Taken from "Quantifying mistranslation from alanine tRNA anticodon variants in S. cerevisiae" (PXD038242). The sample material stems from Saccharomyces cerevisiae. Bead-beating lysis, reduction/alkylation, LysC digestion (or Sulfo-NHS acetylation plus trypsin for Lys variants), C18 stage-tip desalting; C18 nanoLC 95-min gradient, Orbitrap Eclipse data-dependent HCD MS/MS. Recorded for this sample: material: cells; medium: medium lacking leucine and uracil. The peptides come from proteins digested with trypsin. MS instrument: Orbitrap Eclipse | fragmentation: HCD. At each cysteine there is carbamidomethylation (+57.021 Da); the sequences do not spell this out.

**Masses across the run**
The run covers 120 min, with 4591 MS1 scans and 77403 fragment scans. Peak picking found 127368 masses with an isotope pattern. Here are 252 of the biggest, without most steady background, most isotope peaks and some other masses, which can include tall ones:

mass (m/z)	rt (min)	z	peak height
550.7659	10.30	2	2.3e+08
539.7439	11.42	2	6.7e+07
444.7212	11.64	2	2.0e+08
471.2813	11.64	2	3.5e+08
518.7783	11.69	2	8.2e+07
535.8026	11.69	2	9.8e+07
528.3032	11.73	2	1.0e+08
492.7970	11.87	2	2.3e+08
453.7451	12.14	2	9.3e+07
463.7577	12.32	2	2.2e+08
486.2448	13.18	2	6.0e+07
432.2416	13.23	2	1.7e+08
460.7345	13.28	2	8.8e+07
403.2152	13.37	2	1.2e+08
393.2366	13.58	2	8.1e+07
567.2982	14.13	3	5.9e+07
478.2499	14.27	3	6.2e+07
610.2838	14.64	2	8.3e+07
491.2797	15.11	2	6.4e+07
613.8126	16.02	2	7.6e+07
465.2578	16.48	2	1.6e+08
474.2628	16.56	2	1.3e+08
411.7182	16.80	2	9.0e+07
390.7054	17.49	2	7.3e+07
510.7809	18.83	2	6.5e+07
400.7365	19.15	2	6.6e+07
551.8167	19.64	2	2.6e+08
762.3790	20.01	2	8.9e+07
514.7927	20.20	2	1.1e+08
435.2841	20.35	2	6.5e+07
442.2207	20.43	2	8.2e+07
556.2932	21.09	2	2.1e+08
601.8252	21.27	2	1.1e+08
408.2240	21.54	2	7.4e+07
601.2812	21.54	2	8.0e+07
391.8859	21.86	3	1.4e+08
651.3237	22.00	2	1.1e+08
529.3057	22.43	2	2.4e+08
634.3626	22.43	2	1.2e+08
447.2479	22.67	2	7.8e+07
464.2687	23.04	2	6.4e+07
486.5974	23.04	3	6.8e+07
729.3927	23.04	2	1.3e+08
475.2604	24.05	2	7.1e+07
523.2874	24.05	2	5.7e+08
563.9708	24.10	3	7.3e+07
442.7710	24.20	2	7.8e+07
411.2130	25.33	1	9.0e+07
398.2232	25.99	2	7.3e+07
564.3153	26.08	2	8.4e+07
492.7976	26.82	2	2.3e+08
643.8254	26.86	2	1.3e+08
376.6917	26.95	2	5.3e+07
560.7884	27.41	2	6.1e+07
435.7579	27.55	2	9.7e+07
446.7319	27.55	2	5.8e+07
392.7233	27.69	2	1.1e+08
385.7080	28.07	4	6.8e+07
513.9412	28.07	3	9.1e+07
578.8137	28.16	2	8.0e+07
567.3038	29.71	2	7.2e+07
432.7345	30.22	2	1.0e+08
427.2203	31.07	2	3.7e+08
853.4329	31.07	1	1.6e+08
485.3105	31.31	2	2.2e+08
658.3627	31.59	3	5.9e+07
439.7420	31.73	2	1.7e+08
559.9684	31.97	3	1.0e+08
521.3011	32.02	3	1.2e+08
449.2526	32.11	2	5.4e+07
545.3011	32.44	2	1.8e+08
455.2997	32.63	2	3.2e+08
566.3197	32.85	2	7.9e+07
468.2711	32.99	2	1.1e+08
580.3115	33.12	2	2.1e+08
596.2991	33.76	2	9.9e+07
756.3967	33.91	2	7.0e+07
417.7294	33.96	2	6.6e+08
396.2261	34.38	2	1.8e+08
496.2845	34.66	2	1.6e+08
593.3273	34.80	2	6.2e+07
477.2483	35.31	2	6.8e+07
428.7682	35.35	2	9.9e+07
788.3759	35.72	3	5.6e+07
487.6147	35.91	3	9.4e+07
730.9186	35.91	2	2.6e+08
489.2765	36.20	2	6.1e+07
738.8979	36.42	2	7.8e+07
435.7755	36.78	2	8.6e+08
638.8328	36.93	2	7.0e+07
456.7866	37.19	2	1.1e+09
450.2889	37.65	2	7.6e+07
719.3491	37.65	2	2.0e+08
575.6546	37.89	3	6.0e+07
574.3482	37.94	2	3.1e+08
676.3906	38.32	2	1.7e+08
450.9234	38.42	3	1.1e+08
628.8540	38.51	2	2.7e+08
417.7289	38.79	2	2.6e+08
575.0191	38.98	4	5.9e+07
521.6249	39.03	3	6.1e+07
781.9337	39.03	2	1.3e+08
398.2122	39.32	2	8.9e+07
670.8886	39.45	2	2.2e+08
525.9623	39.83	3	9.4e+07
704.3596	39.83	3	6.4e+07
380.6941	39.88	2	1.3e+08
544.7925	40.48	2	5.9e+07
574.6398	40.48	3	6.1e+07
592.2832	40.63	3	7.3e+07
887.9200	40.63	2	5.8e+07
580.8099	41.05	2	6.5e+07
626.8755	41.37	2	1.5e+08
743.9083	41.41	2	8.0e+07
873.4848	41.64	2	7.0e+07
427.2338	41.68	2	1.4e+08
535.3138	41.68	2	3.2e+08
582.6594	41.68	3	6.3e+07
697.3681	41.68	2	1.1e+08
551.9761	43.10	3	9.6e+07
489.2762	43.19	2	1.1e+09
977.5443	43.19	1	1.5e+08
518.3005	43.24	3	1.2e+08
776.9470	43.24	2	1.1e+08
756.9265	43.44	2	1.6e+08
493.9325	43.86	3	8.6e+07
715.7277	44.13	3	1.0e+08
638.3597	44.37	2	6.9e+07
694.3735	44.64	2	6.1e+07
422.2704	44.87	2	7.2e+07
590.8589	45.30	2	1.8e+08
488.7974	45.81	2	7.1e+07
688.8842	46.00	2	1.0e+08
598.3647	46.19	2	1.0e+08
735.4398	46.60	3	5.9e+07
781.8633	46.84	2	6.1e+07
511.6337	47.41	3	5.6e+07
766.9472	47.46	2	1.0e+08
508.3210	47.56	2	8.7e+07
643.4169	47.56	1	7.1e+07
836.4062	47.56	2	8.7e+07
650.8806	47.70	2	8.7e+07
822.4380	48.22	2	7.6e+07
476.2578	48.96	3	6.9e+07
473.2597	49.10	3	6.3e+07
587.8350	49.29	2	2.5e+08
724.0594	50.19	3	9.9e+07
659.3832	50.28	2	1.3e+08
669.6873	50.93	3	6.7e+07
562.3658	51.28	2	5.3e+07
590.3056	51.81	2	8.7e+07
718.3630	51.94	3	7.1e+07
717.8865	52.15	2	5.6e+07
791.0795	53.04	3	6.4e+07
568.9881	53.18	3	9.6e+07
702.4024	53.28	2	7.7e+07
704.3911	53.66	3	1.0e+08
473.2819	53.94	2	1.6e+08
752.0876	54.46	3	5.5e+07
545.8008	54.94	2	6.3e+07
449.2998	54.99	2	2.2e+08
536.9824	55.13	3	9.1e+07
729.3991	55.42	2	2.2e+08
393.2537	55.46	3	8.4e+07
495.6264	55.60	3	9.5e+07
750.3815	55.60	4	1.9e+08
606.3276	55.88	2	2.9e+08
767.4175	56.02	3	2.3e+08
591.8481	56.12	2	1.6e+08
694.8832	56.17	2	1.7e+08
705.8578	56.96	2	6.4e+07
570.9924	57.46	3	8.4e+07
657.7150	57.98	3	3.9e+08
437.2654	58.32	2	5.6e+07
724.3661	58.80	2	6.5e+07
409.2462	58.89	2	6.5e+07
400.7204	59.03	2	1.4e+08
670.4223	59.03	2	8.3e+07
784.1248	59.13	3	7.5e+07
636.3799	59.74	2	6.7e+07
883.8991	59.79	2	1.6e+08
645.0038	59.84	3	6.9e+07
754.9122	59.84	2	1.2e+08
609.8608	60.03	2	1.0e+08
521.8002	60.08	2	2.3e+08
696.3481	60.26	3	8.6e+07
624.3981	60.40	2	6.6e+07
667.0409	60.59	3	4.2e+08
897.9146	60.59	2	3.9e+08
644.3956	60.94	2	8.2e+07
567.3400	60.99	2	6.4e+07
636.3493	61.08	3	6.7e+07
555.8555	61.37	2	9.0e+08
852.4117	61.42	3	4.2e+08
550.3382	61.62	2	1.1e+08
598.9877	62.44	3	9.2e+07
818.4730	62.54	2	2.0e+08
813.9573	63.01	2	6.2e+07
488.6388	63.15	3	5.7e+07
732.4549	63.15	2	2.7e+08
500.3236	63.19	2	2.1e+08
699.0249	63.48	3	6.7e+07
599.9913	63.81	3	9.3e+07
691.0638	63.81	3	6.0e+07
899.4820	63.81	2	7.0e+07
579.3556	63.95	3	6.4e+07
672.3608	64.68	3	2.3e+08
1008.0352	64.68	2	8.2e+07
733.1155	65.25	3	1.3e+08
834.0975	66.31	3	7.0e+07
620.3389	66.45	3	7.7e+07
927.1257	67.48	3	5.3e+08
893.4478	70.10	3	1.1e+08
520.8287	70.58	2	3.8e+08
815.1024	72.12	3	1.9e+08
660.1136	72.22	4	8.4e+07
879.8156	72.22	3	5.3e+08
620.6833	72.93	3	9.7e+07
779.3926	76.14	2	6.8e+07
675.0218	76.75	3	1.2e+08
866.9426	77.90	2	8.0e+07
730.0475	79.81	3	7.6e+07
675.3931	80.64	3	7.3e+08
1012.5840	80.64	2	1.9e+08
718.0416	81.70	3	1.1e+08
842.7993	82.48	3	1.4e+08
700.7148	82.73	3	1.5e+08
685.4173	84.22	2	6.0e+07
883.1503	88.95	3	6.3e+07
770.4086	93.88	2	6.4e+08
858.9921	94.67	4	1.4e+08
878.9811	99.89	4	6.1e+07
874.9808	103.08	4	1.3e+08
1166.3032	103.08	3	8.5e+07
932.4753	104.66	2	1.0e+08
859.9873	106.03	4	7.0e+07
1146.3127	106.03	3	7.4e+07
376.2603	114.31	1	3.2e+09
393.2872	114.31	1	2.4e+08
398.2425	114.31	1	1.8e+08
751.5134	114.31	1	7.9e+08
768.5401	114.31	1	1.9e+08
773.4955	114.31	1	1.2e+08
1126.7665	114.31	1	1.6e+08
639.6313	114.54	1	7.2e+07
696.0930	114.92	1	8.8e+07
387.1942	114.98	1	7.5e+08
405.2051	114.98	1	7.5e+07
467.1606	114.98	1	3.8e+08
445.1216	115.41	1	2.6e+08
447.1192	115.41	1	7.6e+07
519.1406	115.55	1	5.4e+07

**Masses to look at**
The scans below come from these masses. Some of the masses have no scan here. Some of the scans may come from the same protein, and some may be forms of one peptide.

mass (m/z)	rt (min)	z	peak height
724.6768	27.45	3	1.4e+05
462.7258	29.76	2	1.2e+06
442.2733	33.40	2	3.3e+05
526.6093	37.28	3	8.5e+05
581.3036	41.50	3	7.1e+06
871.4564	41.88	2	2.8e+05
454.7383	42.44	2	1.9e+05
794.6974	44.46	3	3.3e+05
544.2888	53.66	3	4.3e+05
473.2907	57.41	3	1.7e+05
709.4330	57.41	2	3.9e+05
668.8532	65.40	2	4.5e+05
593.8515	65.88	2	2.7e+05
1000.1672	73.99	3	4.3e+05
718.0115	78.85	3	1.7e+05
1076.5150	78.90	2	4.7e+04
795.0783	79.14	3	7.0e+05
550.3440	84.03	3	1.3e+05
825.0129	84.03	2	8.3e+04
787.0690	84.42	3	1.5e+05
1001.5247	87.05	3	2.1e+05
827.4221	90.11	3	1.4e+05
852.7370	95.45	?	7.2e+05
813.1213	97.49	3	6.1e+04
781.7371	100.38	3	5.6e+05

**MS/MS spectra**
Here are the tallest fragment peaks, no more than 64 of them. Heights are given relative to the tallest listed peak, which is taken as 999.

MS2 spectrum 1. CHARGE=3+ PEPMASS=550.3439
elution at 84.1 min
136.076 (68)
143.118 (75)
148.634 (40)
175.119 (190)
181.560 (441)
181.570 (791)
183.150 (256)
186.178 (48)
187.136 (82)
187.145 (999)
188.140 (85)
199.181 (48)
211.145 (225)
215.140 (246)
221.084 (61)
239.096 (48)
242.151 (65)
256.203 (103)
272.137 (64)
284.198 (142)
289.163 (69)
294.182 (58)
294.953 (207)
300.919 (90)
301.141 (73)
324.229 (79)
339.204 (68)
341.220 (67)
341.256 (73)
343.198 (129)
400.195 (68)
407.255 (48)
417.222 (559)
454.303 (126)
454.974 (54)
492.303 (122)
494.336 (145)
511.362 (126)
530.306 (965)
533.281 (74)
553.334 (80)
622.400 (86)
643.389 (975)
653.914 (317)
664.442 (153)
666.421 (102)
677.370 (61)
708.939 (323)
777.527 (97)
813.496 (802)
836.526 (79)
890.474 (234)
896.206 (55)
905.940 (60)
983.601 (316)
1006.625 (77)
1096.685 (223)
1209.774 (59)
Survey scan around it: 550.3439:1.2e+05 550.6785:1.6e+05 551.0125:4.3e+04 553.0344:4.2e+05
Proposed peptides:
#1 TLQPLLK[Acetyl]K[Acetyl]IIQNR (confidence 0.90)
Protein: Inhibitory regulator protein IRA2 (IRA2, P19158)
Ion assignments: 175.12 -> y1 | 289.16 -> y2 | 417.22 -> y3 | 530.31 -> y4 | 643.39 -> y5 | 813.50 -> y6 | 407.26 -> y6++ | 983.60 -> y7 | 492.30 -> y7++ | 1096.69 -> y8 | 1209.77 -> y9 | 653.91 -> y10++ | 215.14 -> b2 | 343.20 -> b3 | 553.33 -> b5 | 666.42 -> b6 | 836.53 -> b7 | 1006.63 -> b8 | 272.14 -> y2-NH3 | 400.20 -> y3-NH3 | 187.15 -> a2 | 183.15 -> int PL-CO | 211.15 -> int PL | 242.15 -> int LQ | 256.20 -> int LK[Acetyl]-CO | 284.20 -> int LK[Acetyl] | 324.23 -> int PLL | 339.20 -> int LQP | 341.22 -> int K[Acetyl]K[Acetyl] | 454.30 -> int LK[Acetyl]K[Acetyl] | 494.34 -> int PLLK[Acetyl] | 664.44 -> int PLLK[Acetyl]K[Acetyl] | 777.53 -> int PLLK[Acetyl]K[Acetyl]I | 143.12 -> K(ac) immonium

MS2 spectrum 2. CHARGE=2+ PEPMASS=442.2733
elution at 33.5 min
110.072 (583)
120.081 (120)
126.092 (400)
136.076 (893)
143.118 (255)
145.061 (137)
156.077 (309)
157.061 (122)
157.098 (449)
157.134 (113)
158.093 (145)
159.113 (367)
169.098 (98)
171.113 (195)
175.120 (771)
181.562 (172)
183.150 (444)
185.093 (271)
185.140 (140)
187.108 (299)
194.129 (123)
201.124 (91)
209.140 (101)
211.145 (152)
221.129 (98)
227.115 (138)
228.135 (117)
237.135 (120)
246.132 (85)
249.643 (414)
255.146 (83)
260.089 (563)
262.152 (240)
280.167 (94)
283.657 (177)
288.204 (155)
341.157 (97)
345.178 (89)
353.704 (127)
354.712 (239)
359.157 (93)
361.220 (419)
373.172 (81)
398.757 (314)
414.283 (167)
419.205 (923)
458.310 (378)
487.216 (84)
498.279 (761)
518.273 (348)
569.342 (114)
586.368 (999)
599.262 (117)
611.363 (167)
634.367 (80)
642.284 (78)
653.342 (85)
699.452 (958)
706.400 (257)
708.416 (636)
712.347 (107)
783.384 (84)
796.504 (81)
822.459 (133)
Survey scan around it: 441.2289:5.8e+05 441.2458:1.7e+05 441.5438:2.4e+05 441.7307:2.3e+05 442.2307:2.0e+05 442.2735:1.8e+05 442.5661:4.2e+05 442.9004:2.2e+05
Proposed peptides:
#1 SPLQK[Acetyl]IR (confidence 0.99)
Protein: Inhibitory regulator protein IRA2 (IRA2, P19158)
Ion assignments: 175.12 -> y1 | 288.20 -> y2 | 458.31 -> y3 | 586.37 -> y4 | 699.45 -> y5 | 796.50 -> y6 | 398.76 -> y6++ | 185.09 -> b2 | 158.09 -> y1-NH3 | 569.34 -> y4-NH3 | 280.17 -> b3-H2O | 157.10 -> a2 | 126.09 -> K(ac)-NH3 immonium | 143.12 -> K(ac) immonium

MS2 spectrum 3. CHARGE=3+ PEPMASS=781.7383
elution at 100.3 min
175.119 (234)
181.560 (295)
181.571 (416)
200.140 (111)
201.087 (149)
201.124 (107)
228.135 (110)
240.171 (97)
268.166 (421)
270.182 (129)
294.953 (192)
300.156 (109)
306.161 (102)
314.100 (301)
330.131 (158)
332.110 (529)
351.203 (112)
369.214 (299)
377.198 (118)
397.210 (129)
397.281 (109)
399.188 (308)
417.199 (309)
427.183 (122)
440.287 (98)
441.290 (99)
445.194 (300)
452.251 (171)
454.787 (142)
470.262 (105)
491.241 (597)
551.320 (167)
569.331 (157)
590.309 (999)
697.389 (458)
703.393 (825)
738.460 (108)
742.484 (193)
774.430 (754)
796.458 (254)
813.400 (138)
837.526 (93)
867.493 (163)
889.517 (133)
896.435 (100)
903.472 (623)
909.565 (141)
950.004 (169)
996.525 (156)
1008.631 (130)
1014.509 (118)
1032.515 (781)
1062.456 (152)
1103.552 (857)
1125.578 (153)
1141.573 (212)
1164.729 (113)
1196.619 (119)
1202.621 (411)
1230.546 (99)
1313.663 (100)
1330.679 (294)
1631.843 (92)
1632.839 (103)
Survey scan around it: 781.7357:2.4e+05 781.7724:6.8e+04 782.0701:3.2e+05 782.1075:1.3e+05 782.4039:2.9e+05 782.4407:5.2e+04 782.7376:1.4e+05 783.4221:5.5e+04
Proposed peptides:
#1 ESDIPK[Acetyl]TTVQVAEEAIVNAMR (confidence 0.99)
Protein: Proteasome subunit beta type-7 (PRE4, P30657)
Ion assignments: 175.12 -> y1 | 306.16 -> y2 | 377.20 -> y3 | 491.24 -> y4 | 590.31 -> y5 | 703.39 -> y6 | 774.43 -> y7 | 903.47 -> y8 | 1032.52 -> y9 | 1103.55 -> y10 | 1202.62 -> y11 | 1330.68 -> y12 | 1631.84 -> y15 | 950.00 -> y17++ | 332.11 -> b3 | 445.19 -> b4 | 813.40 -> b7 | 1141.57 -> b10 | 1014.51 -> y9-H2O | 1313.66 -> y12-NH3 | 314.10 -> b3-H2O | 427.18 -> b4-H2O | 896.44 -> b8-H2O | 417.20 -> a4 | 200.14 -> int VQ-CO | 201.09 -> int AE | 201.12 -> int TV | 228.14 -> int VQ | 240.17 -> int PK[Acetyl]-CO | 268.17 -> int PK[Acetyl] | 300.16 -> int VAE | 330.13 -> int AEE | 351.20 -> int PK[Acetyl]T-H2O | 369.21 -> int PK[Acetyl]T | 470.26 -> int PK[Acetyl]TT | 569.33 -> int PK[Acetyl]TTV | 697.39 -> int PK[Acetyl]TTVQ | 1632.84 -> y15 M+1

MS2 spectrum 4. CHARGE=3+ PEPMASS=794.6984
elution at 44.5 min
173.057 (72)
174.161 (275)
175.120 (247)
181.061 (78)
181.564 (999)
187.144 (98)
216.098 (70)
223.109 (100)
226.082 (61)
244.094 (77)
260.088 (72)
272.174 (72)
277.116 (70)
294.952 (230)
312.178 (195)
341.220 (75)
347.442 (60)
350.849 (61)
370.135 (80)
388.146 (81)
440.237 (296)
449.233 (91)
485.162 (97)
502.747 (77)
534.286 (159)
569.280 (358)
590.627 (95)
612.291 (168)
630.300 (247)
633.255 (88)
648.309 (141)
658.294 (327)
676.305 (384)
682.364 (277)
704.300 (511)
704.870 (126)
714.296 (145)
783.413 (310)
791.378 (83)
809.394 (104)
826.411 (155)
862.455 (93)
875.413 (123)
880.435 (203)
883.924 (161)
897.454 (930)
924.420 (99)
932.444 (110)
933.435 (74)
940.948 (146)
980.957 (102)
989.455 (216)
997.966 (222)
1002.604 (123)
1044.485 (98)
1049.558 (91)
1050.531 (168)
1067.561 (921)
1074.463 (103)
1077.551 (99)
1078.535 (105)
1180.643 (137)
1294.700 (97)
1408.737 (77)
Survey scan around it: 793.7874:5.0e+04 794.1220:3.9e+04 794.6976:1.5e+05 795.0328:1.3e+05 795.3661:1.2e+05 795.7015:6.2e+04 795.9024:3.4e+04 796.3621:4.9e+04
Proposed peptides:
#1 N[Deamidated]GSQNNDNENNIK[Acetyl]NTLEQHR (confidence 0.90)
Protein: Transcriptional regulator URE2 (URE2, P23202)
Ion assignments: 175.12 -> y1 | 312.18 -> y2 | 440.24 -> y3 | 569.28 -> y4 | 682.36 -> y5 | 783.41 -> y6 | 897.45 -> y7 | 449.23 -> y7++ | 1067.56 -> y8 | 534.29 -> y8++ | 1180.64 -> y9 | 1294.70 -> y10 | 1408.74 -> y11 | 704.87 -> y11++ | 826.41 -> y13++ | 883.92 -> y14++ | 940.95 -> y15++ | 997.97 -> y16++ | 173.06 -> b2 | 260.09 -> b3 | 388.15 -> b4 | 880.44 -> y7-NH3 | 1049.56 -> y8-H2O | 1050.53 -> y8-NH3 | 875.41 -> y14-NH3++ | 932.44 -> y15-NH3++ | 989.46 -> y16-NH3++ | 370.14 -> b4-H2O | 485.16 -> b5-NH3 | 216.10 -> int SQ | 226.08 -> int NE-H2O | 244.09 -> int NE

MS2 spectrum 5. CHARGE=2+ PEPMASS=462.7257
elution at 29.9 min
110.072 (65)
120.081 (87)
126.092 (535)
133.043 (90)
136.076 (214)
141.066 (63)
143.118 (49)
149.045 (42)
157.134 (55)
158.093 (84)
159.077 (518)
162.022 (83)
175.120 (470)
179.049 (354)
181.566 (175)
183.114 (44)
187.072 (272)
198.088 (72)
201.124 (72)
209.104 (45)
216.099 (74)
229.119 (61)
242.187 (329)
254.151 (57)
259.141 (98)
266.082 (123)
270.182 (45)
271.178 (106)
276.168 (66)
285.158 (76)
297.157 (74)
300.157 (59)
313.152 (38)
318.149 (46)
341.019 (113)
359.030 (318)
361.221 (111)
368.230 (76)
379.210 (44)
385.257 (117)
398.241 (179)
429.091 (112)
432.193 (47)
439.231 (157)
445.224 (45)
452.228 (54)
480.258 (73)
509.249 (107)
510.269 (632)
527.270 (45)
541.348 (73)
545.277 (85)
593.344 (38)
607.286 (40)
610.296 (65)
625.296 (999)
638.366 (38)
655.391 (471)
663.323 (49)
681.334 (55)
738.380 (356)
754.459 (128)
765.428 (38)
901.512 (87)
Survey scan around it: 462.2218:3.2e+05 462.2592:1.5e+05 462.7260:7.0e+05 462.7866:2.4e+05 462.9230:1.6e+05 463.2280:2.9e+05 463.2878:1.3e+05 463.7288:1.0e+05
Proposed peptides:
#1 DALDAYTR (confidence 0.99)
Protein: General transcriptional corepressor CYC8 (CYC8, P14922)
Ion assignments: 175.12 -> y1 | 276.17 -> y2 | 439.23 -> y3 | 510.27 -> y4 | 625.30 -> y5 | 313.15 -> y5++ | 738.38 -> y6 | 187.07 -> b2 | 300.16 -> b3 | 158.09 -> y1-NH3 | 259.14 -> y2-NH3 | 607.29 -> y5-H2O | 159.08 -> a2 | 201.12 -> int LD-CO | 229.12 -> int LD | 136.08 -> Y immonium

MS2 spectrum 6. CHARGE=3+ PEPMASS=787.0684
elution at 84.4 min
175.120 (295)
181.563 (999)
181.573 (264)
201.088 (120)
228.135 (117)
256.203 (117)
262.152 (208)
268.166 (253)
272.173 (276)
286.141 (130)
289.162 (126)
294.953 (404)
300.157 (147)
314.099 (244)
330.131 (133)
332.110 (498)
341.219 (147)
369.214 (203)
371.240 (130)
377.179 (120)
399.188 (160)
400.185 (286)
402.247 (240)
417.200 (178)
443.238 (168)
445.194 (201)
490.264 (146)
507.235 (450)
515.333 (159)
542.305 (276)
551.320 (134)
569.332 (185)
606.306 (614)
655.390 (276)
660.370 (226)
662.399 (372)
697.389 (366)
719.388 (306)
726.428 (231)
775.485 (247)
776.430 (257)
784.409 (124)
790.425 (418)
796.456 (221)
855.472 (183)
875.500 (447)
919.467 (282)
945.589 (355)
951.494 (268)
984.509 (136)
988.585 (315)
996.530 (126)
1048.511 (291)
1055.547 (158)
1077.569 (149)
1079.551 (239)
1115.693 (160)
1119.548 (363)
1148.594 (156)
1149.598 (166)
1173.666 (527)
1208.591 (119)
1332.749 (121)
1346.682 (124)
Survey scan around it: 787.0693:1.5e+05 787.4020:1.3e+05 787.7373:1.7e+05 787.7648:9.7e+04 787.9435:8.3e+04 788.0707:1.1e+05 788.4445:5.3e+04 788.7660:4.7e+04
Compared with scan 3, the neutral mass is about 15.99 Da heavier. Shared peaks include scan 3's b3, b4 and y1. Moved by the same mass: that scan's y4 to 507.24, y5 to 606.31, y6 to 719.39, y7 to 790.43, y8 to 919.47.
Proposed peptides:
#1 ESDIPK[Acetyl]TTVQVAEEAIVNAM[Oxidation]R (confidence 0.99)
Protein: Proteasome subunit beta type-7 (PRE4, P30657)
Ion assignments: 175.12 -> y1 | 507.24 -> y4 | 606.31 -> y5 | 719.39 -> y6 | 790.43 -> y7 | 919.47 -> y8 | 1048.51 -> y9 | 1119.55 -> y10 | 1346.68 -> y12 | 332.11 -> b3 | 445.19 -> b4 | 443.24 -> y4-CH4SO | 542.31 -> y5-CH4SO | 655.39 -> y6-CH4SO | 726.43 -> y7-CH4SO | 855.47 -> y8-CH4SO | 984.51 -> y9-CH4SO | 1055.55 -> y10-CH4SO | 314.10 -> b3-H2O | 417.20 -> a4 | 300.16 -> int VAE | 330.13 -> int AEE | 369.21 -> int PK[Acetyl]T | 569.33 -> int PK[Acetyl]TTV | 697.39 -> int PK[Acetyl]TTVQ

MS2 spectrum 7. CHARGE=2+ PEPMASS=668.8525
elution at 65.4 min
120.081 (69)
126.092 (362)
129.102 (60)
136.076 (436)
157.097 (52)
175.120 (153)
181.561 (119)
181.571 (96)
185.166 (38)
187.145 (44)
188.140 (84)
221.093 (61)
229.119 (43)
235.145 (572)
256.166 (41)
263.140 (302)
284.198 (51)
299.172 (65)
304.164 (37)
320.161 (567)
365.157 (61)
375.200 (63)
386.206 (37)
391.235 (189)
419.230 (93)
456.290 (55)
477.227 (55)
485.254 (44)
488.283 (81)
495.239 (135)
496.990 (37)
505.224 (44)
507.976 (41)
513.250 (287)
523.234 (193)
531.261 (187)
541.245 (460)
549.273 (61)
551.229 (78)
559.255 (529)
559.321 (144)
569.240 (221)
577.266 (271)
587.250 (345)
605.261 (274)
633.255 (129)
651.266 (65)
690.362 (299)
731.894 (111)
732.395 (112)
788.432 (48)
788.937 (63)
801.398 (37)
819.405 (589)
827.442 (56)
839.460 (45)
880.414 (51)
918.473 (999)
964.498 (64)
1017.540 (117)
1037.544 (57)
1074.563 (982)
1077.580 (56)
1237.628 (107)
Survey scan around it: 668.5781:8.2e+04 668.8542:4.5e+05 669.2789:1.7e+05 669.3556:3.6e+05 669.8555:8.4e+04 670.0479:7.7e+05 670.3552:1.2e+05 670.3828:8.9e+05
Proposed peptides:
#1 VYGVVEMALAER (confidence 0.99)
Protein: Transcriptional regulator URE2 (URE2, P23202)
Ion assignments: 175.12 -> y1 | 304.16 -> y2 | 375.20 -> y3 | 488.28 -> y4 | 559.32 -> y5 | 690.36 -> y6 | 819.41 -> y7 | 918.47 -> y8 | 1017.54 -> y9 | 1074.56 -> y10 | 1237.63 -> y11 | 263.14 -> b2 | 320.16 -> b3 | 419.23 -> b4 | 801.40 -> y7-H2O | 235.15 -> a2 | 391.24 -> a4 | 129.10 -> int GV-CO | 157.10 -> int GV | 221.09 -> int YG | 229.12 -> int VE | 256.17 -> int GVV | 136.08 -> Y immonium

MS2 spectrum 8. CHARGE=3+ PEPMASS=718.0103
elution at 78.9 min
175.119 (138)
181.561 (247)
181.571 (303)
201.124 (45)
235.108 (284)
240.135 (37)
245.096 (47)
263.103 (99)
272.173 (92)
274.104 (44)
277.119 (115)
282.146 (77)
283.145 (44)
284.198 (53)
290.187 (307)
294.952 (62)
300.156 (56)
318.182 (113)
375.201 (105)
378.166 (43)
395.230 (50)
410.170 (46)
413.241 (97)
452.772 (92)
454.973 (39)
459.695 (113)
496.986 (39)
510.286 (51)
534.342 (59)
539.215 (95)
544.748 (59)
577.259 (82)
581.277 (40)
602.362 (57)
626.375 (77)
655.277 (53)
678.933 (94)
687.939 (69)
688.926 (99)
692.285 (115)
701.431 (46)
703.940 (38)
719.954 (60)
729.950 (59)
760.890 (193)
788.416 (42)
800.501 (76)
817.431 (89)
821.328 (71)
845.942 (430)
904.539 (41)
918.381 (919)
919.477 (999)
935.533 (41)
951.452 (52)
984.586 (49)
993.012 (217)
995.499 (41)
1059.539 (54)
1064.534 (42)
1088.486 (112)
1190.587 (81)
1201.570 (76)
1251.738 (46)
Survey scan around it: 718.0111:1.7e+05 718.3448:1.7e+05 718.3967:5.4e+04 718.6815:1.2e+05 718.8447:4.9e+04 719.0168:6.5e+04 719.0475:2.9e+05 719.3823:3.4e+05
Proposed peptides:
#1 DFFEIEK[Acetyl]LK[Acetyl]PEDSDAER (confidence 0.90)
Protein: Inhibitory regulator protein IRA2 (IRA2, P19158)
Ion assignments: 175.12 -> y1 | 375.20 -> y3 | 577.26 -> y5 | 692.29 -> y6 | 821.33 -> y7 | 918.38 -> y8 | 459.70 -> y8++ | 1088.49 -> y9 | 544.75 -> y9++ | 1201.57 -> y10 | 263.10 -> b2 | 410.17 -> b3 | 539.22 -> b4 | 951.45 -> b7 | 1064.53 -> b8 | 245.10 -> b2-H2O | 235.11 -> a2 | 274.10 -> int SDA | 395.23 -> int IEK[Acetyl]-H2O | 413.24 -> int IEK[Acetyl]

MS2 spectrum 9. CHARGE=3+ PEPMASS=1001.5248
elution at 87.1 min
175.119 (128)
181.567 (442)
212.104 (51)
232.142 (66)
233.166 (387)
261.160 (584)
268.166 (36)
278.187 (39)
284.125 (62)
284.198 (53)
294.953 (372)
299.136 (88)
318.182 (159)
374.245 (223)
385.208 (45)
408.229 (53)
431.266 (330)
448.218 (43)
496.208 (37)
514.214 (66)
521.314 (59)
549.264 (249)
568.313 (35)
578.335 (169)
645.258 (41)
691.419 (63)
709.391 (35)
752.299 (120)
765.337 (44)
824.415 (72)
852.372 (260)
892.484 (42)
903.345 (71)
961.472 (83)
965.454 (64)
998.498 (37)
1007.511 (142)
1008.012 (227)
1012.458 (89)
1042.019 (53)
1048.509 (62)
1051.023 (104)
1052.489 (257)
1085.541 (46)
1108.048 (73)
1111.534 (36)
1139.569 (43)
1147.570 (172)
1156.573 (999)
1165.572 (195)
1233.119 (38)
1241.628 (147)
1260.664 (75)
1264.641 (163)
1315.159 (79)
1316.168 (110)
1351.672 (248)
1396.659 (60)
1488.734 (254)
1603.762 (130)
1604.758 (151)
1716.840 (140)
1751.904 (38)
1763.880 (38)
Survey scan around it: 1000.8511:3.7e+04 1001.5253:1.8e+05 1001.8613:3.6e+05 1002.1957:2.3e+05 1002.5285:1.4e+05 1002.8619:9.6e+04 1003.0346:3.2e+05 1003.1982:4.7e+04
Proposed peptides:
#1 LFIFK[Acetyl]PNSPSILDHSVISISTDTGSER (confidence 0.99)
Protein: Dolichyl-diphosphooligosaccharide--protein glycosyltransferase subunit 3 (OST3, P48439)
Ion assignments: 175.12 -> y1 | 448.22 -> y4 | 549.26 -> y5 | 765.34 -> y7 | 852.37 -> y8 | 965.45 -> y9 | 1052.49 -> y10 | 1165.57 -> y11 | 1264.64 -> y12 | 1351.67 -> y13 | 1488.73 -> y14 | 1603.76 -> y15 | 1716.84 -> y16 | 1007.51 -> y19++ | 1051.02 -> y20++ | 1108.05 -> y21++ | 1156.57 -> y22++ | 1241.63 -> y23++ | 1315.16 -> y24++ | 261.16 -> b2 | 374.25 -> b3 | 521.31 -> b4 | 691.42 -> b5 | 1147.57 -> y11-H2O | 998.50 -> y19-H2O++ | 1042.02 -> y20-H2O++ | 1233.12 -> y23-NH3++ | 233.17 -> a2 | 212.10 -> int PN | 268.17 -> int K[Acetyl]P | 299.14 -> int PNS | 318.18 -> int FK[Acetyl] | 385.21 -> int SPSI | 408.23 -> int FIF | 431.27 -> int IFK[Acetyl] | 578.34 -> int FIFK[Acetyl] | 1008.01 -> y19++ M+1 | 1604.76 -> y15 M+1

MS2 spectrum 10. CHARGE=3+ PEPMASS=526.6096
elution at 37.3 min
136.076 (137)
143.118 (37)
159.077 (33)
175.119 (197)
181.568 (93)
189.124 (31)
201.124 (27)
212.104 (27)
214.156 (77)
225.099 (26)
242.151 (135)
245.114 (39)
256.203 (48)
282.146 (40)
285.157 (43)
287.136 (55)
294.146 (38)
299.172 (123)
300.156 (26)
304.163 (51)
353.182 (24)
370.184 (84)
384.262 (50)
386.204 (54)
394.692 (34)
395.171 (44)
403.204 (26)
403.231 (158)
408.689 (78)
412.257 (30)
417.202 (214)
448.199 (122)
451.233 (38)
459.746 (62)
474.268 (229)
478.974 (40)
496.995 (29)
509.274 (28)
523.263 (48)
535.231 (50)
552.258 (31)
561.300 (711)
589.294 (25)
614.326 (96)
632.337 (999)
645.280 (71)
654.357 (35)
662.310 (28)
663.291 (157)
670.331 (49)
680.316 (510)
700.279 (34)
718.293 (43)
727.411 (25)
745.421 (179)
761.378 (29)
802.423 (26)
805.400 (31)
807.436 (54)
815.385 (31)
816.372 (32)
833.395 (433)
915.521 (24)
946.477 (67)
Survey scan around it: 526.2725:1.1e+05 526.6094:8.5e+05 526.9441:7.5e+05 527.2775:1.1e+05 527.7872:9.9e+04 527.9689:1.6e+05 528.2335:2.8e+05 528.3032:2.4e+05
Proposed peptides:
#1 YFHSQK[Acetyl]IASAVER (confidence 0.99)
Protein: Transcriptional regulator URE2 (URE2, P23202)
Ion assignments: 175.12 -> y1 | 304.16 -> y2 | 403.23 -> y3 | 474.27 -> y4 | 561.30 -> y5 | 632.34 -> y6 | 745.42 -> y7 | 915.52 -> y8 | 448.20 -> b3 | 535.23 -> b4 | 663.29 -> b5 | 833.40 -> b6 | 417.20 -> b6++ | 946.48 -> b7 | 287.14 -> y2-NH3 | 386.20 -> y3-NH3 | 614.33 -> y6-H2O | 727.41 -> y7-H2O | 645.28 -> b5-H2O | 815.39 -> b6-H2O | 816.37 -> b6-NH3 | 408.69 -> b6-NH3++ | 805.40 -> a6 | 159.08 -> int AS | 225.10 -> int HS | 282.15 -> int AVE-H2O | 299.17 -> int QK[Acetyl] | 300.16 -> int AVE | 412.26 -> int QK[Acetyl]I | 523.26 -> int HSQK[Acetyl] | 136.08 -> Y immonium | 143.12 -> K(ac) immonium

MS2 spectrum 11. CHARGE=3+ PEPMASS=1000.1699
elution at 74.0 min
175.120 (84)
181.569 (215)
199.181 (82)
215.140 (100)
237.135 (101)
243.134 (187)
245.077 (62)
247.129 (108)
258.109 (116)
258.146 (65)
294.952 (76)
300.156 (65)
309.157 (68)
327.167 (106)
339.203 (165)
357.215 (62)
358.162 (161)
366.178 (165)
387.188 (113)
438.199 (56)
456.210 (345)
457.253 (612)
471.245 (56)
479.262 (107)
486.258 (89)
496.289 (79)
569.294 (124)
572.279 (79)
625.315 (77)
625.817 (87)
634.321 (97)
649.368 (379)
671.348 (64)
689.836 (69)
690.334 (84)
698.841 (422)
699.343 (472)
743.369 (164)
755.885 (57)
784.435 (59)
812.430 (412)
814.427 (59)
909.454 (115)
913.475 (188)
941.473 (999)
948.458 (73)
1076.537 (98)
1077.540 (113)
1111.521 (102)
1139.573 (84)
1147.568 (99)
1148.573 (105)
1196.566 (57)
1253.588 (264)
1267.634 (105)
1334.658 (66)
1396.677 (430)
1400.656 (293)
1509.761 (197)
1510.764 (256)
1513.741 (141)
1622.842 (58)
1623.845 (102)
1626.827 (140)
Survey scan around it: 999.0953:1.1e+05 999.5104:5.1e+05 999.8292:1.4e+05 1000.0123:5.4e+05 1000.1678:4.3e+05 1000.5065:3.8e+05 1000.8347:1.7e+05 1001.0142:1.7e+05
Proposed peptides: no reliable match

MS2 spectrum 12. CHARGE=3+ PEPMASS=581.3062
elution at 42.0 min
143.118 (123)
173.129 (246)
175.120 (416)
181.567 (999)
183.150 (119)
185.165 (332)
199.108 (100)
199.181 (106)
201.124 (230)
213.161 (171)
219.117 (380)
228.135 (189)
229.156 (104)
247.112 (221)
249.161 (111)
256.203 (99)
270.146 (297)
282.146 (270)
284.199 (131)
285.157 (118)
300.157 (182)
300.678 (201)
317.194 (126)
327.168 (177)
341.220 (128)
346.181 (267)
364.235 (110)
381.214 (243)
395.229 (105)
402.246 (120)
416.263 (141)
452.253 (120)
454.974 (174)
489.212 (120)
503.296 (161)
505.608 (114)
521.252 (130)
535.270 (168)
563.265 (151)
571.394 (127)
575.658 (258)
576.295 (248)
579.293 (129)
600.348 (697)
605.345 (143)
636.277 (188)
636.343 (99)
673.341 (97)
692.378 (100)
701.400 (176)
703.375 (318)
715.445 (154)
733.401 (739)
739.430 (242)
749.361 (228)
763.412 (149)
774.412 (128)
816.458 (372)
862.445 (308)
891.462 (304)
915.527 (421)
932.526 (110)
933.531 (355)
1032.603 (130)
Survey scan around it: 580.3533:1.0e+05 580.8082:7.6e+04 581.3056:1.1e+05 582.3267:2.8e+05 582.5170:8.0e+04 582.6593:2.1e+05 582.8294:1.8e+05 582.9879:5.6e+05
Proposed peptides:
#1 LVADIDDEK[Acetyl]TPGK[Acetyl]TR (confidence 0.40)
#2 none of these (confidence 0.60)
Protein: Large ribosomal subunit protein uL24m (MRPL40, P36534), if the peptide is right
Ion assignments: 175.12 -> y1 | 503.30 -> y4 | 600.35 -> y5 | 300.68 -> y5++ | 701.40 -> y6 | 213.16 -> b2 | 284.20 -> b3 | 381.21 -> b4-H2O | 185.17 -> a2 | 256.20 -> a3 | 300.16 -> int ADI | 143.12 -> K(ac) immonium

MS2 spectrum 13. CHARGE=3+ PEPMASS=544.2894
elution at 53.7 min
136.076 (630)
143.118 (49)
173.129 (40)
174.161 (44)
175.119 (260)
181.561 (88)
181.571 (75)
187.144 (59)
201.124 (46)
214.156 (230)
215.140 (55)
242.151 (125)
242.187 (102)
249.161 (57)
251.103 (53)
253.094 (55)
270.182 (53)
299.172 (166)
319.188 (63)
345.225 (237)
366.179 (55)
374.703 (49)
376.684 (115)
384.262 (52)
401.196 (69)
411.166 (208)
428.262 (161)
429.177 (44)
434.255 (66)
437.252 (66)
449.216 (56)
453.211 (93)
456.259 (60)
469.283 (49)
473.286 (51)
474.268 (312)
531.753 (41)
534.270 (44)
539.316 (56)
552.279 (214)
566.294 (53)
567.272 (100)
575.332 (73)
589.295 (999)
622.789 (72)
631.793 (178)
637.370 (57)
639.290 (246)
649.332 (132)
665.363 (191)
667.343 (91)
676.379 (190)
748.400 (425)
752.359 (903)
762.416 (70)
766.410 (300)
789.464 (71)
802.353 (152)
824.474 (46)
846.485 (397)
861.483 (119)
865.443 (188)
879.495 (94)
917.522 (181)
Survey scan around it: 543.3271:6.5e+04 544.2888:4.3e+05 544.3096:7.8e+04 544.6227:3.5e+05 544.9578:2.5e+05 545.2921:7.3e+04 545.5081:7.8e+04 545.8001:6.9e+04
Proposed peptides:
#1 VSLHDITLYDEK[Acetyl]R (confidence 0.99)
Protein: Inhibitory regulator protein IRA2 (IRA2, P19158)
Ion assignments: 175.12 -> y1 | 345.23 -> y2 | 474.27 -> y3 | 589.30 -> y4 | 752.36 -> y5 | 376.68 -> y5++ | 865.44 -> y6 | 437.25 -> b4 | 552.28 -> b5 | 665.36 -> b6 | 766.41 -> b7 | 879.50 -> b8 | 456.26 -> y3-H2O | 534.27 -> b5-H2O | 748.40 -> b7-H2O | 374.70 -> b7-H2O++ | 861.48 -> b8-H2O | 637.37 -> a6 | 173.13 -> int SL-CO | 187.14 -> int IT-CO | 201.12 -> int SL | 215.14 -> int IT | 253.09 -> int HD | 366.18 -> int LHD | 453.21 -> int SLHD | 136.08 -> Y immonium | 143.12 -> K(ac) immonium

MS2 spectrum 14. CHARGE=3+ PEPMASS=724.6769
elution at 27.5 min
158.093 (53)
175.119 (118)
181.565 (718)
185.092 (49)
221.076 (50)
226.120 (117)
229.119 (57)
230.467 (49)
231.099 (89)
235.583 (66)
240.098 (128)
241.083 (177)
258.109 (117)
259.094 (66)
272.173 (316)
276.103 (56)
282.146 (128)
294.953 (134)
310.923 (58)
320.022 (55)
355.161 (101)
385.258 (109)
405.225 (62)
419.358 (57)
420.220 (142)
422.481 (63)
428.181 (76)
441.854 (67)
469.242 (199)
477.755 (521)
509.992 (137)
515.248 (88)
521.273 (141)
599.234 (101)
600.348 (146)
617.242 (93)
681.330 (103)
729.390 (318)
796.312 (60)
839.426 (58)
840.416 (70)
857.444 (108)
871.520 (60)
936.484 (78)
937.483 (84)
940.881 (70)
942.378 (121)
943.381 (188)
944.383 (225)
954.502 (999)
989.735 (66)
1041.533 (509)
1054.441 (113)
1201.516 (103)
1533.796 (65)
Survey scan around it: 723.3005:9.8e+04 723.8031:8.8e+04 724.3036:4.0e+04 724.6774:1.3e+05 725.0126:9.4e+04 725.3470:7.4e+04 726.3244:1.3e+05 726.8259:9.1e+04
Proposed peptides:
#1 EEEQTSQEK[Acetyl]SPQENTLPR (confidence 0.99)
Protein: General transcriptional corepressor CYC8 (CYC8, P14922)
Ion assignments: 175.12 -> y1 | 272.17 -> y2 | 385.26 -> y3 | 600.35 -> y5 | 729.39 -> y6 | 857.44 -> y7 | 954.50 -> y8 | 477.76 -> y8++ | 1041.53 -> y9 | 521.27 -> y9++ | 259.09 -> b2 | 617.24 -> b5 | 158.09 -> y1-NH3 | 840.42 -> y7-NH3 | 420.22 -> y7-H2O++ | 936.48 -> y8-H2O | 937.48 -> y8-NH3 | 469.24 -> y8-NH3++ | 241.08 -> b2-H2O | 599.23 -> b5-H2O | 231.10 -> a2 | 185.09 -> int SP | 226.12 -> int PQ | 240.10 -> int EQ-H2O | 258.11 -> int EQ | 355.16 -> int PQE | 515.25 -> int SQEK[Acetyl]

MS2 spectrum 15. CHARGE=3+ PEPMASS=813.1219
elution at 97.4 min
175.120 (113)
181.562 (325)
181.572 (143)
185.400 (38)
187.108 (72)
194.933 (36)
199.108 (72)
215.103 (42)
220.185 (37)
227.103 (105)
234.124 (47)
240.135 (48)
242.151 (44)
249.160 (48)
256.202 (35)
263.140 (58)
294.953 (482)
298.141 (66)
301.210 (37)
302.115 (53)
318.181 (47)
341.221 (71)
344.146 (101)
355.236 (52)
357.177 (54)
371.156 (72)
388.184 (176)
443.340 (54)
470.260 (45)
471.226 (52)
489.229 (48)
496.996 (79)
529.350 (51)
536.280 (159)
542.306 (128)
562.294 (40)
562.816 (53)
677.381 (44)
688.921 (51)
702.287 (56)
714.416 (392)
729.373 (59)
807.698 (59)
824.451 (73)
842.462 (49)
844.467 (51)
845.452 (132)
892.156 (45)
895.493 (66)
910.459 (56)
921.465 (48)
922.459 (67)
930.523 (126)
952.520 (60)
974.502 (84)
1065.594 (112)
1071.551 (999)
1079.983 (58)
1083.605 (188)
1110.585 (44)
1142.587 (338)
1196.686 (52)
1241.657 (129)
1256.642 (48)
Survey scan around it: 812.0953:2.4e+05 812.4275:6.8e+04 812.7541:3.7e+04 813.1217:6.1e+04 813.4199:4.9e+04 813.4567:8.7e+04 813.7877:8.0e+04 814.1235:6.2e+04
Proposed peptides:
#1 GTLTAK[Acetyl]DIAK[Acetyl]LVAPEMPLTEVR (confidence 0.35)
#2 none of these (confidence 0.65)
Protein: Large ribosomal subunit protein uL24m (MRPL40, P36534), if the peptide is right
Ion assignments: 175.12 -> y1 | 714.42 -> y6 | 845.45 -> y7 | 974.50 -> y8 | 1071.55 -> y9 | 536.28 -> y9++ | 1142.59 -> y10 | 1241.66 -> y11 | 729.37 -> b7 | 842.46 -> b8 | 1083.61 -> b10 | 542.31 -> b10++ | 1196.69 -> b11 | 824.45 -> b8-H2O | 895.49 -> b9-H2O | 1065.59 -> b10-H2O | 199.11 -> int PE-CO | 227.10 -> int PE | 242.15 -> int AK[Acetyl] | 298.14 -> int APE | 355.24 -> int IAK[Acetyl] | 357.18 -> int AK[Acetyl]D | 470.26 -> int AK[Acetyl]DI | 471.23 -> int EMPL

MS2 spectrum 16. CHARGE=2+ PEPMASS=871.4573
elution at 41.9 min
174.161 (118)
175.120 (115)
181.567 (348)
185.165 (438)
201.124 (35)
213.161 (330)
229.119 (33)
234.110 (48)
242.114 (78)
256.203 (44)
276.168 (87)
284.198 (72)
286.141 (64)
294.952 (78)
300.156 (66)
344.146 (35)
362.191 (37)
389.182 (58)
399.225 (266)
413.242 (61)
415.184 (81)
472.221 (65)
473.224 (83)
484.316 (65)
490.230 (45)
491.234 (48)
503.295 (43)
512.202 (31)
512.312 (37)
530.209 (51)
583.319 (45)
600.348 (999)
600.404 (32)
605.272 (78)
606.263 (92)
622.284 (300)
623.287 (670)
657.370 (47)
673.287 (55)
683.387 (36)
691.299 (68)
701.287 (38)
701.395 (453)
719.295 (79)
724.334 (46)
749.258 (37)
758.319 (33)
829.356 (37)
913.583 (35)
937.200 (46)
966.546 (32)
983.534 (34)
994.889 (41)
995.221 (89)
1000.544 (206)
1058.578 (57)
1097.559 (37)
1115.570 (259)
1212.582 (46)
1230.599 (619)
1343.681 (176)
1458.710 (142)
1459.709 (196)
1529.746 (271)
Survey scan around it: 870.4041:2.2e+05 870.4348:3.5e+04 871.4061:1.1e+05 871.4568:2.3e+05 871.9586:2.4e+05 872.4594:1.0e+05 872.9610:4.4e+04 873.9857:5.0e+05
Proposed peptides:
#1 LVADIDDEK[Acetyl]TPGK[Acetyl]TR (confidence 0.90)
Protein: Large ribosomal subunit protein uL24m (MRPL40, P36534)
Ion assignments: 175.12 -> y1 | 276.17 -> y2 | 503.30 -> y4 | 600.35 -> y5 | 701.40 -> y6 | 1000.54 -> y8 | 1115.57 -> y9 | 1230.60 -> y10 | 1343.68 -> y11 | 1458.71 -> y12 | 1529.75 -> y13 | 213.16 -> b2 | 284.20 -> b3 | 399.23 -> b4 | 512.31 -> b5 | 583.32 -> y5-NH3 | 683.39 -> y6-H2O | 1097.56 -> y9-H2O | 1212.58 -> y10-H2O | 185.17 -> a2 | 256.20 -> a3 | 484.32 -> a5 | 201.12 -> int DI-CO | 229.12 -> int DI | 286.14 -> int VAD | 300.16 -> int EK[Acetyl] | 344.15 -> int DID | 415.18 -> int DEK[Acetyl] | 530.21 -> int DDEK[Acetyl] | 1459.71 -> y12 M+1

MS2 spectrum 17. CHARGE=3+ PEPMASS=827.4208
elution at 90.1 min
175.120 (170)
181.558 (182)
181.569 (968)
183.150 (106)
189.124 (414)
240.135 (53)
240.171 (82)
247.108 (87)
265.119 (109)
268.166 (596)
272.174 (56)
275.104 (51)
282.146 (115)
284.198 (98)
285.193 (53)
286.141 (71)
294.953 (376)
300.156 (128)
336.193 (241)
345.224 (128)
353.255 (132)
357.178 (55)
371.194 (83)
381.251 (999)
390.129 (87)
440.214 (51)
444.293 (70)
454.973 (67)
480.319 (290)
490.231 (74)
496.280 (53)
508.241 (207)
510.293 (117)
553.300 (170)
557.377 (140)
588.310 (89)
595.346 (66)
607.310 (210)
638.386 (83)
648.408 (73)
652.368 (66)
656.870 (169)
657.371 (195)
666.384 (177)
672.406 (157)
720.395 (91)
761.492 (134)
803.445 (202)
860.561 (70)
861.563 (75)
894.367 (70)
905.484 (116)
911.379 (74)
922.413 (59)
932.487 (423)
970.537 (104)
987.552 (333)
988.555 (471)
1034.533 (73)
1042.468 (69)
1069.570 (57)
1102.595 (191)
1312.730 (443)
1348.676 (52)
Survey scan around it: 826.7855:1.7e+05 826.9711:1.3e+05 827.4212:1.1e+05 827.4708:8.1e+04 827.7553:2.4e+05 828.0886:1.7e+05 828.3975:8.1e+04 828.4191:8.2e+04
Proposed peptides:
#1 EYDFENLSK[Acetyl]PLK[Acetyl]EMDLVK[Acetyl]R (confidence 0.90)
Protein: Inhibitory regulator protein IRA2 (IRA2, P19158)
Ion assignments: 175.12 -> y1 | 345.22 -> y2 | 444.29 -> y3 | 557.38 -> y4 | 672.41 -> y5 | 803.45 -> y6 | 932.49 -> y7 | 1102.60 -> y8 | 1312.73 -> y10 | 656.87 -> y10++ | 911.38 -> b7 | 275.10 -> b2-H2O | 390.13 -> b3-H2O | 265.12 -> a2 | 357.18 -> int ENL | 381.25 -> int K[Acetyl]PL | 510.29 -> int PLK[Acetyl]E | 657.37 -> y10++ M+1

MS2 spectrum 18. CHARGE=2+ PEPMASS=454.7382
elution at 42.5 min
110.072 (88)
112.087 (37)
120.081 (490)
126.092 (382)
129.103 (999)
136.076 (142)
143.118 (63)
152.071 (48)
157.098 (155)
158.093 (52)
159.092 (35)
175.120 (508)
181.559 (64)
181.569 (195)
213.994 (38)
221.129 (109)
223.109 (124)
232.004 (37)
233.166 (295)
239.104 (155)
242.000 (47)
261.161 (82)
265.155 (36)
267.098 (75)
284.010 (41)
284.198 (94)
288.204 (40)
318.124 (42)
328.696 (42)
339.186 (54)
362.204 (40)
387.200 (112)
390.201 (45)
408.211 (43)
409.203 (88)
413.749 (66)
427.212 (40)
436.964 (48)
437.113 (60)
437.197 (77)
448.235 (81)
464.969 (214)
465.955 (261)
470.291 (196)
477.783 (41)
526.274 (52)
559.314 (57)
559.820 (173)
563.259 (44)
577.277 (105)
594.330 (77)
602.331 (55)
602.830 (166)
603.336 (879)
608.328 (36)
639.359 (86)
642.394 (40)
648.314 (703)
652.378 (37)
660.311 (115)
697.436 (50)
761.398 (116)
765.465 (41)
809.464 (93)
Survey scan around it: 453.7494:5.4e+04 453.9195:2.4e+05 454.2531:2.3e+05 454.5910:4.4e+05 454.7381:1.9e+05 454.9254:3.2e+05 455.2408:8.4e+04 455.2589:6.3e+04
Proposed peptides:
#1 FLAELCR (confidence 0.85)
#2 none of these (confidence 0.15)
Protein: Inhibitory regulator protein IRA2 (IRA2, P19158)
Ion assignments: 175.12 -> y1 | 448.24 -> y3 | 577.28 -> y4 | 648.31 -> y5 | 761.40 -> y6 | 261.16 -> b2 | 158.09 -> y1-NH3 | 318.12 -> y2-NH3 | 233.17 -> a2 | 112.09 -> R-NH3 immonium | 120.08 -> F immonium

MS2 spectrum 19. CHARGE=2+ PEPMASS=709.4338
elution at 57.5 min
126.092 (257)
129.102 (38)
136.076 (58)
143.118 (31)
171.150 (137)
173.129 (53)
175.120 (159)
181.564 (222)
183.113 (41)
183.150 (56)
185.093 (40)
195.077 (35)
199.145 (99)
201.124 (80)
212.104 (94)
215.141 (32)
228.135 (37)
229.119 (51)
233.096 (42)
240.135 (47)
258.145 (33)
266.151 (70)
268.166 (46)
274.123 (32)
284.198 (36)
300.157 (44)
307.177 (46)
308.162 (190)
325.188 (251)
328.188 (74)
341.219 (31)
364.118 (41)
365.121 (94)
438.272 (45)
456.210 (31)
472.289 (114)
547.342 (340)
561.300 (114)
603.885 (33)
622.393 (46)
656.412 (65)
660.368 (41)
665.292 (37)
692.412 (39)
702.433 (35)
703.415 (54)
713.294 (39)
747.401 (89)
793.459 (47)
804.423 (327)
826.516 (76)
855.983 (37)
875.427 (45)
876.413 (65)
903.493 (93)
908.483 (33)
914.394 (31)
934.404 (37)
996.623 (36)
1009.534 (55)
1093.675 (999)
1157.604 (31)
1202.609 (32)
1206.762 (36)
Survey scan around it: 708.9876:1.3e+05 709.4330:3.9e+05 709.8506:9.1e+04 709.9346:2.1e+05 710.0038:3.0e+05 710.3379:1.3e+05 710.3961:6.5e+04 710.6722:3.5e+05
Proposed peptides:
#1 NPIPK[Acetyl]K[Acetyl]AIPSIR (confidence 0.90)
Protein: Large ribosomal subunit protein uL24m (MRPL40, P36534)
Ion assignments: 175.12 -> y1 | 472.29 -> y4 | 656.41 -> y6 | 826.52 -> y7 | 996.62 -> y8 | 1093.68 -> y9 | 547.34 -> y9++ | 1206.76 -> y10 | 603.89 -> y10++ | 212.10 -> b2 | 325.19 -> b3 | 195.08 -> b2-NH3 | 307.18 -> b3-H2O | 308.16 -> b3-NH3 | 173.13 -> int SI-CO | 183.11 -> int SI-H2O | 185.09 -> int PS | 201.12 -> int SI | 268.17 -> int PK[Acetyl] | 341.22 -> int K[Acetyl]K[Acetyl] | 438.27 -> int PK[Acetyl]K[Acetyl] | 622.39 -> int PK[Acetyl]K[Acetyl]AI | 126.09 -> K(ac)-NH3 immonium | 143.12 -> K(ac) immonium

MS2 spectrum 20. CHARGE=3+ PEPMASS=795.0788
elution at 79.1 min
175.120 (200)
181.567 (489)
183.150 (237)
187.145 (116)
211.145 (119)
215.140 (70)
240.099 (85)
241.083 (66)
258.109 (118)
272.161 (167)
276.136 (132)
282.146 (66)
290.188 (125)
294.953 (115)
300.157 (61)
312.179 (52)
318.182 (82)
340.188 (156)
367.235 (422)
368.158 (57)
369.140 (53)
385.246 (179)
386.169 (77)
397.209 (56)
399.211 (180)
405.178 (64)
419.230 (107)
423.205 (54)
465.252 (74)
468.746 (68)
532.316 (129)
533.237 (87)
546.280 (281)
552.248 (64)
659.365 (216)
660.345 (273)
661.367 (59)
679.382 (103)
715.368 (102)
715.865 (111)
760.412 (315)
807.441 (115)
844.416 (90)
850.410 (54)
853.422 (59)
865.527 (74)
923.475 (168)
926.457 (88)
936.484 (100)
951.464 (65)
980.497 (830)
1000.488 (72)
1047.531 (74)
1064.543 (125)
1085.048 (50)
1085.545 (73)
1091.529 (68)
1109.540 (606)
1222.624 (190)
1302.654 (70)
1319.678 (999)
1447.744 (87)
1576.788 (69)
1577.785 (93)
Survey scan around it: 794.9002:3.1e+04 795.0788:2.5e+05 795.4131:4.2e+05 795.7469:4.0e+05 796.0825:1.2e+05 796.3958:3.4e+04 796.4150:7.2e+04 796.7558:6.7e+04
Proposed peptides:
#1 ITK[Acetyl]FFQEQPLEGYTLFSHR (confidence 0.95)
Protein: Transcriptional regulator URE2 (URE2, P23202)
Ion assignments: 175.12 -> y1 | 312.18 -> y2 | 399.21 -> y3 | 546.28 -> y4 | 659.37 -> y5 | 760.41 -> y6 | 923.48 -> y7 | 980.50 -> y8 | 1109.54 -> y9 | 1222.62 -> y10 | 1319.68 -> y11 | 660.35 -> y11++ | 1447.74 -> y12 | 1576.79 -> y13 | 926.46 -> y15++ | 1085.05 -> y17++ | 215.14 -> b2 | 385.25 -> b3 | 532.32 -> b4 | 679.38 -> b5 | 807.44 -> b6 | 936.48 -> b7 | 468.75 -> b7++ | 1064.54 -> b8 | 1091.53 -> y9-H2O | 1302.65 -> y11-NH3 | 715.37 -> y12-H2O++ | 715.87 -> y12-NH3++ | 844.42 -> y14-NH3++ | 367.24 -> b3-H2O | 661.37 -> b5-H2O | 187.15 -> a2 | 183.15 -> int PL-CO | 211.15 -> int PL | 240.10 -> int QE-H2O | 258.11 -> int QE | 272.16 -> int TK[Acetyl] | 276.14 -> int FQ | 282.15 -> int LEG-H2O | 290.19 -> int K[Acetyl]F-CO | 300.16 -> int LEG | 318.18 -> int K[Acetyl]F | 340.19 -> int PLE | 368.16 -> int QEQ-H2O | 386.17 -> int QEQ | 397.21 -> int PLEG | 405.18 -> int FQE | 419.23 -> int TK[Acetyl]F | 423.21 -> int FFQ | 465.25 -> int K[Acetyl]FF | 533.24 -> int FQEQ | 552.25 -> int FFQE | 1085.55 -> y17++ M+1 | 1577.79 -> y13 M+1

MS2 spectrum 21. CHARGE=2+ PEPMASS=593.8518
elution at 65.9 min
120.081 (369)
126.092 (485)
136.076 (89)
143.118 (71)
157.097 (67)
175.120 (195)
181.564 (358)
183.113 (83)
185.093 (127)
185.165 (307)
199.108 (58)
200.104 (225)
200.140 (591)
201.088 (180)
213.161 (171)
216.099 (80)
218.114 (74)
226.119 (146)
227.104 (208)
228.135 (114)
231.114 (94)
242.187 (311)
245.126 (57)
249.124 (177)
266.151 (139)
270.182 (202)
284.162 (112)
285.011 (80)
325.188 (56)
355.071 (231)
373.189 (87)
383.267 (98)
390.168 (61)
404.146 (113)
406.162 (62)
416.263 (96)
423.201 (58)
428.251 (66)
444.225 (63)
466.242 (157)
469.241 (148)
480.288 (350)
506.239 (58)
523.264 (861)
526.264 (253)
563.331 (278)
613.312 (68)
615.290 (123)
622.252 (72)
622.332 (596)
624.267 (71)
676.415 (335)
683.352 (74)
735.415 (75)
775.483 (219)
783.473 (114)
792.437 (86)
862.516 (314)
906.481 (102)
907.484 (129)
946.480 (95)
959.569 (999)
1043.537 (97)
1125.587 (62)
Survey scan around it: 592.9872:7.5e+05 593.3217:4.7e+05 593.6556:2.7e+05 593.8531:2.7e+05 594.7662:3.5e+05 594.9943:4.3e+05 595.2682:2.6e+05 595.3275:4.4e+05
Proposed peptides:
#1 NLPSVLFAK[Acetyl]R (confidence 0.99)
Protein: Inhibitory regulator protein IRA2 (IRA2, P19158)
Ion assignments: 175.12 -> y1 | 416.26 -> y3 | 563.33 -> y4 | 676.42 -> y5 | 775.48 -> y6 | 862.52 -> y7 | 959.57 -> y8 | 480.29 -> y8++ | 228.14 -> b2 | 325.19 -> b3 | 200.14 -> a2 | 266.15 -> int PSV-H2O | 284.16 -> int PSV | 120.08 -> F immonium | 126.09 -> K(ac)-NH3 immonium | 143.12 -> K(ac) immonium

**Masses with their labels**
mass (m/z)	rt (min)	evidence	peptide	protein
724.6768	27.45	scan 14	EEEQTSQEK[Acetyl]SPQENTLPR	CYC8
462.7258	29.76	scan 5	DALDAYTR	CYC8
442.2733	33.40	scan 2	SPLQK[Acetyl]IR	IRA2
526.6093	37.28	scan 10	YFHSQK[Acetyl]IASAVER	URE2
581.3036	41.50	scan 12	LVADIDDEK[Acetyl]TPGK[Acetyl]TR (only a guess)	MRPL40, if the peptide is right
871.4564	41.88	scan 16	LVADIDDEK[Acetyl]TPGK[Acetyl]TR	MRPL40
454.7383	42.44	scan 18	FLAELCR	IRA2
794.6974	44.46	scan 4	N[Deamidated]GSQNNDNENNIK[Acetyl]NTLEQHR	URE2
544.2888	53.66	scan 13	VSLHDITLYDEK[Acetyl]R	IRA2
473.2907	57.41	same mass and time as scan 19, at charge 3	NPIPK[Acetyl]K[Acetyl]AIPSIR	MRPL40
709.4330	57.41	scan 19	NPIPK[Acetyl]K[Acetyl]AIPSIR	MRPL40
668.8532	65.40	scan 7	VYGVVEMALAER	URE2
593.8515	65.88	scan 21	NLPSVLFAK[Acetyl]R	IRA2
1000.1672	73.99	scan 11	unknown	-
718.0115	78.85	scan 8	DFFEIEK[Acetyl]LK[Acetyl]PEDSDAER	IRA2
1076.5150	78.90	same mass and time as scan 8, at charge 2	DFFEIEK[Acetyl]LK[Acetyl]PEDSDAER	IRA2
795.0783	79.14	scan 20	ITK[Acetyl]FFQEQPLEGYTLFSHR	URE2
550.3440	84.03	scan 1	TLQPLLK[Acetyl]K[Acetyl]IIQNR	IRA2
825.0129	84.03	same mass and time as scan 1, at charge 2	TLQPLLK[Acetyl]K[Acetyl]IIQNR	IRA2
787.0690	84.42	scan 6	ESDIPK[Acetyl]TTVQVAEEAIVNAM[Oxidation]R	PRE4
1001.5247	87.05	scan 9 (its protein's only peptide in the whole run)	LFIFK[Acetyl]PNSPSILDHSVISISTDTGSER	OST3 (rests on one peptide)
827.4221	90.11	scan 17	EYDFENLSK[Acetyl]PLK[Acetyl]EMDLVK[Acetyl]R	IRA2
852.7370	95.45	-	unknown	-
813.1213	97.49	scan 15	GTLTAK[Acetyl]DIAK[Acetyl]LVAPEMPLTEVR (only a guess)	MRPL40, if the peptide is right
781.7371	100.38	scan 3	ESDIPK[Acetyl]TTVQVAEEAIVNAMR	PRE4

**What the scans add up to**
- Scans 1, 2, 8, 13, 17, 18 and 21: 7 peptides of Inhibitory regulator protein IRA2 (IRA2, P19158). These scans cover residues 712-721, 1007-1013, 1518-1536, 1766-1795, 1918-1924 and 2183-2195 of its 3079 residues.
- Scans 4, 7, 10 and 20: 4 peptides of Transcriptional regulator URE2 (URE2, P23202). These scans cover residues 66-85, 102-120, 235-247 and 255-266 of its 354 residues.
- Scans 5 and 14: 2 peptides of General transcriptional corepressor CYC8 (CYC8, P14922). These scans cover residues 348-355 and 934-951 of its 966 residues.
- Scans 16 and 19: 2 peptides of Large ribosomal subunit protein uL24m (MRPL40, P36534). These scans cover residues 133-147 and 216-227 of its 297 residues. Scans 12 and 15 may belong here too.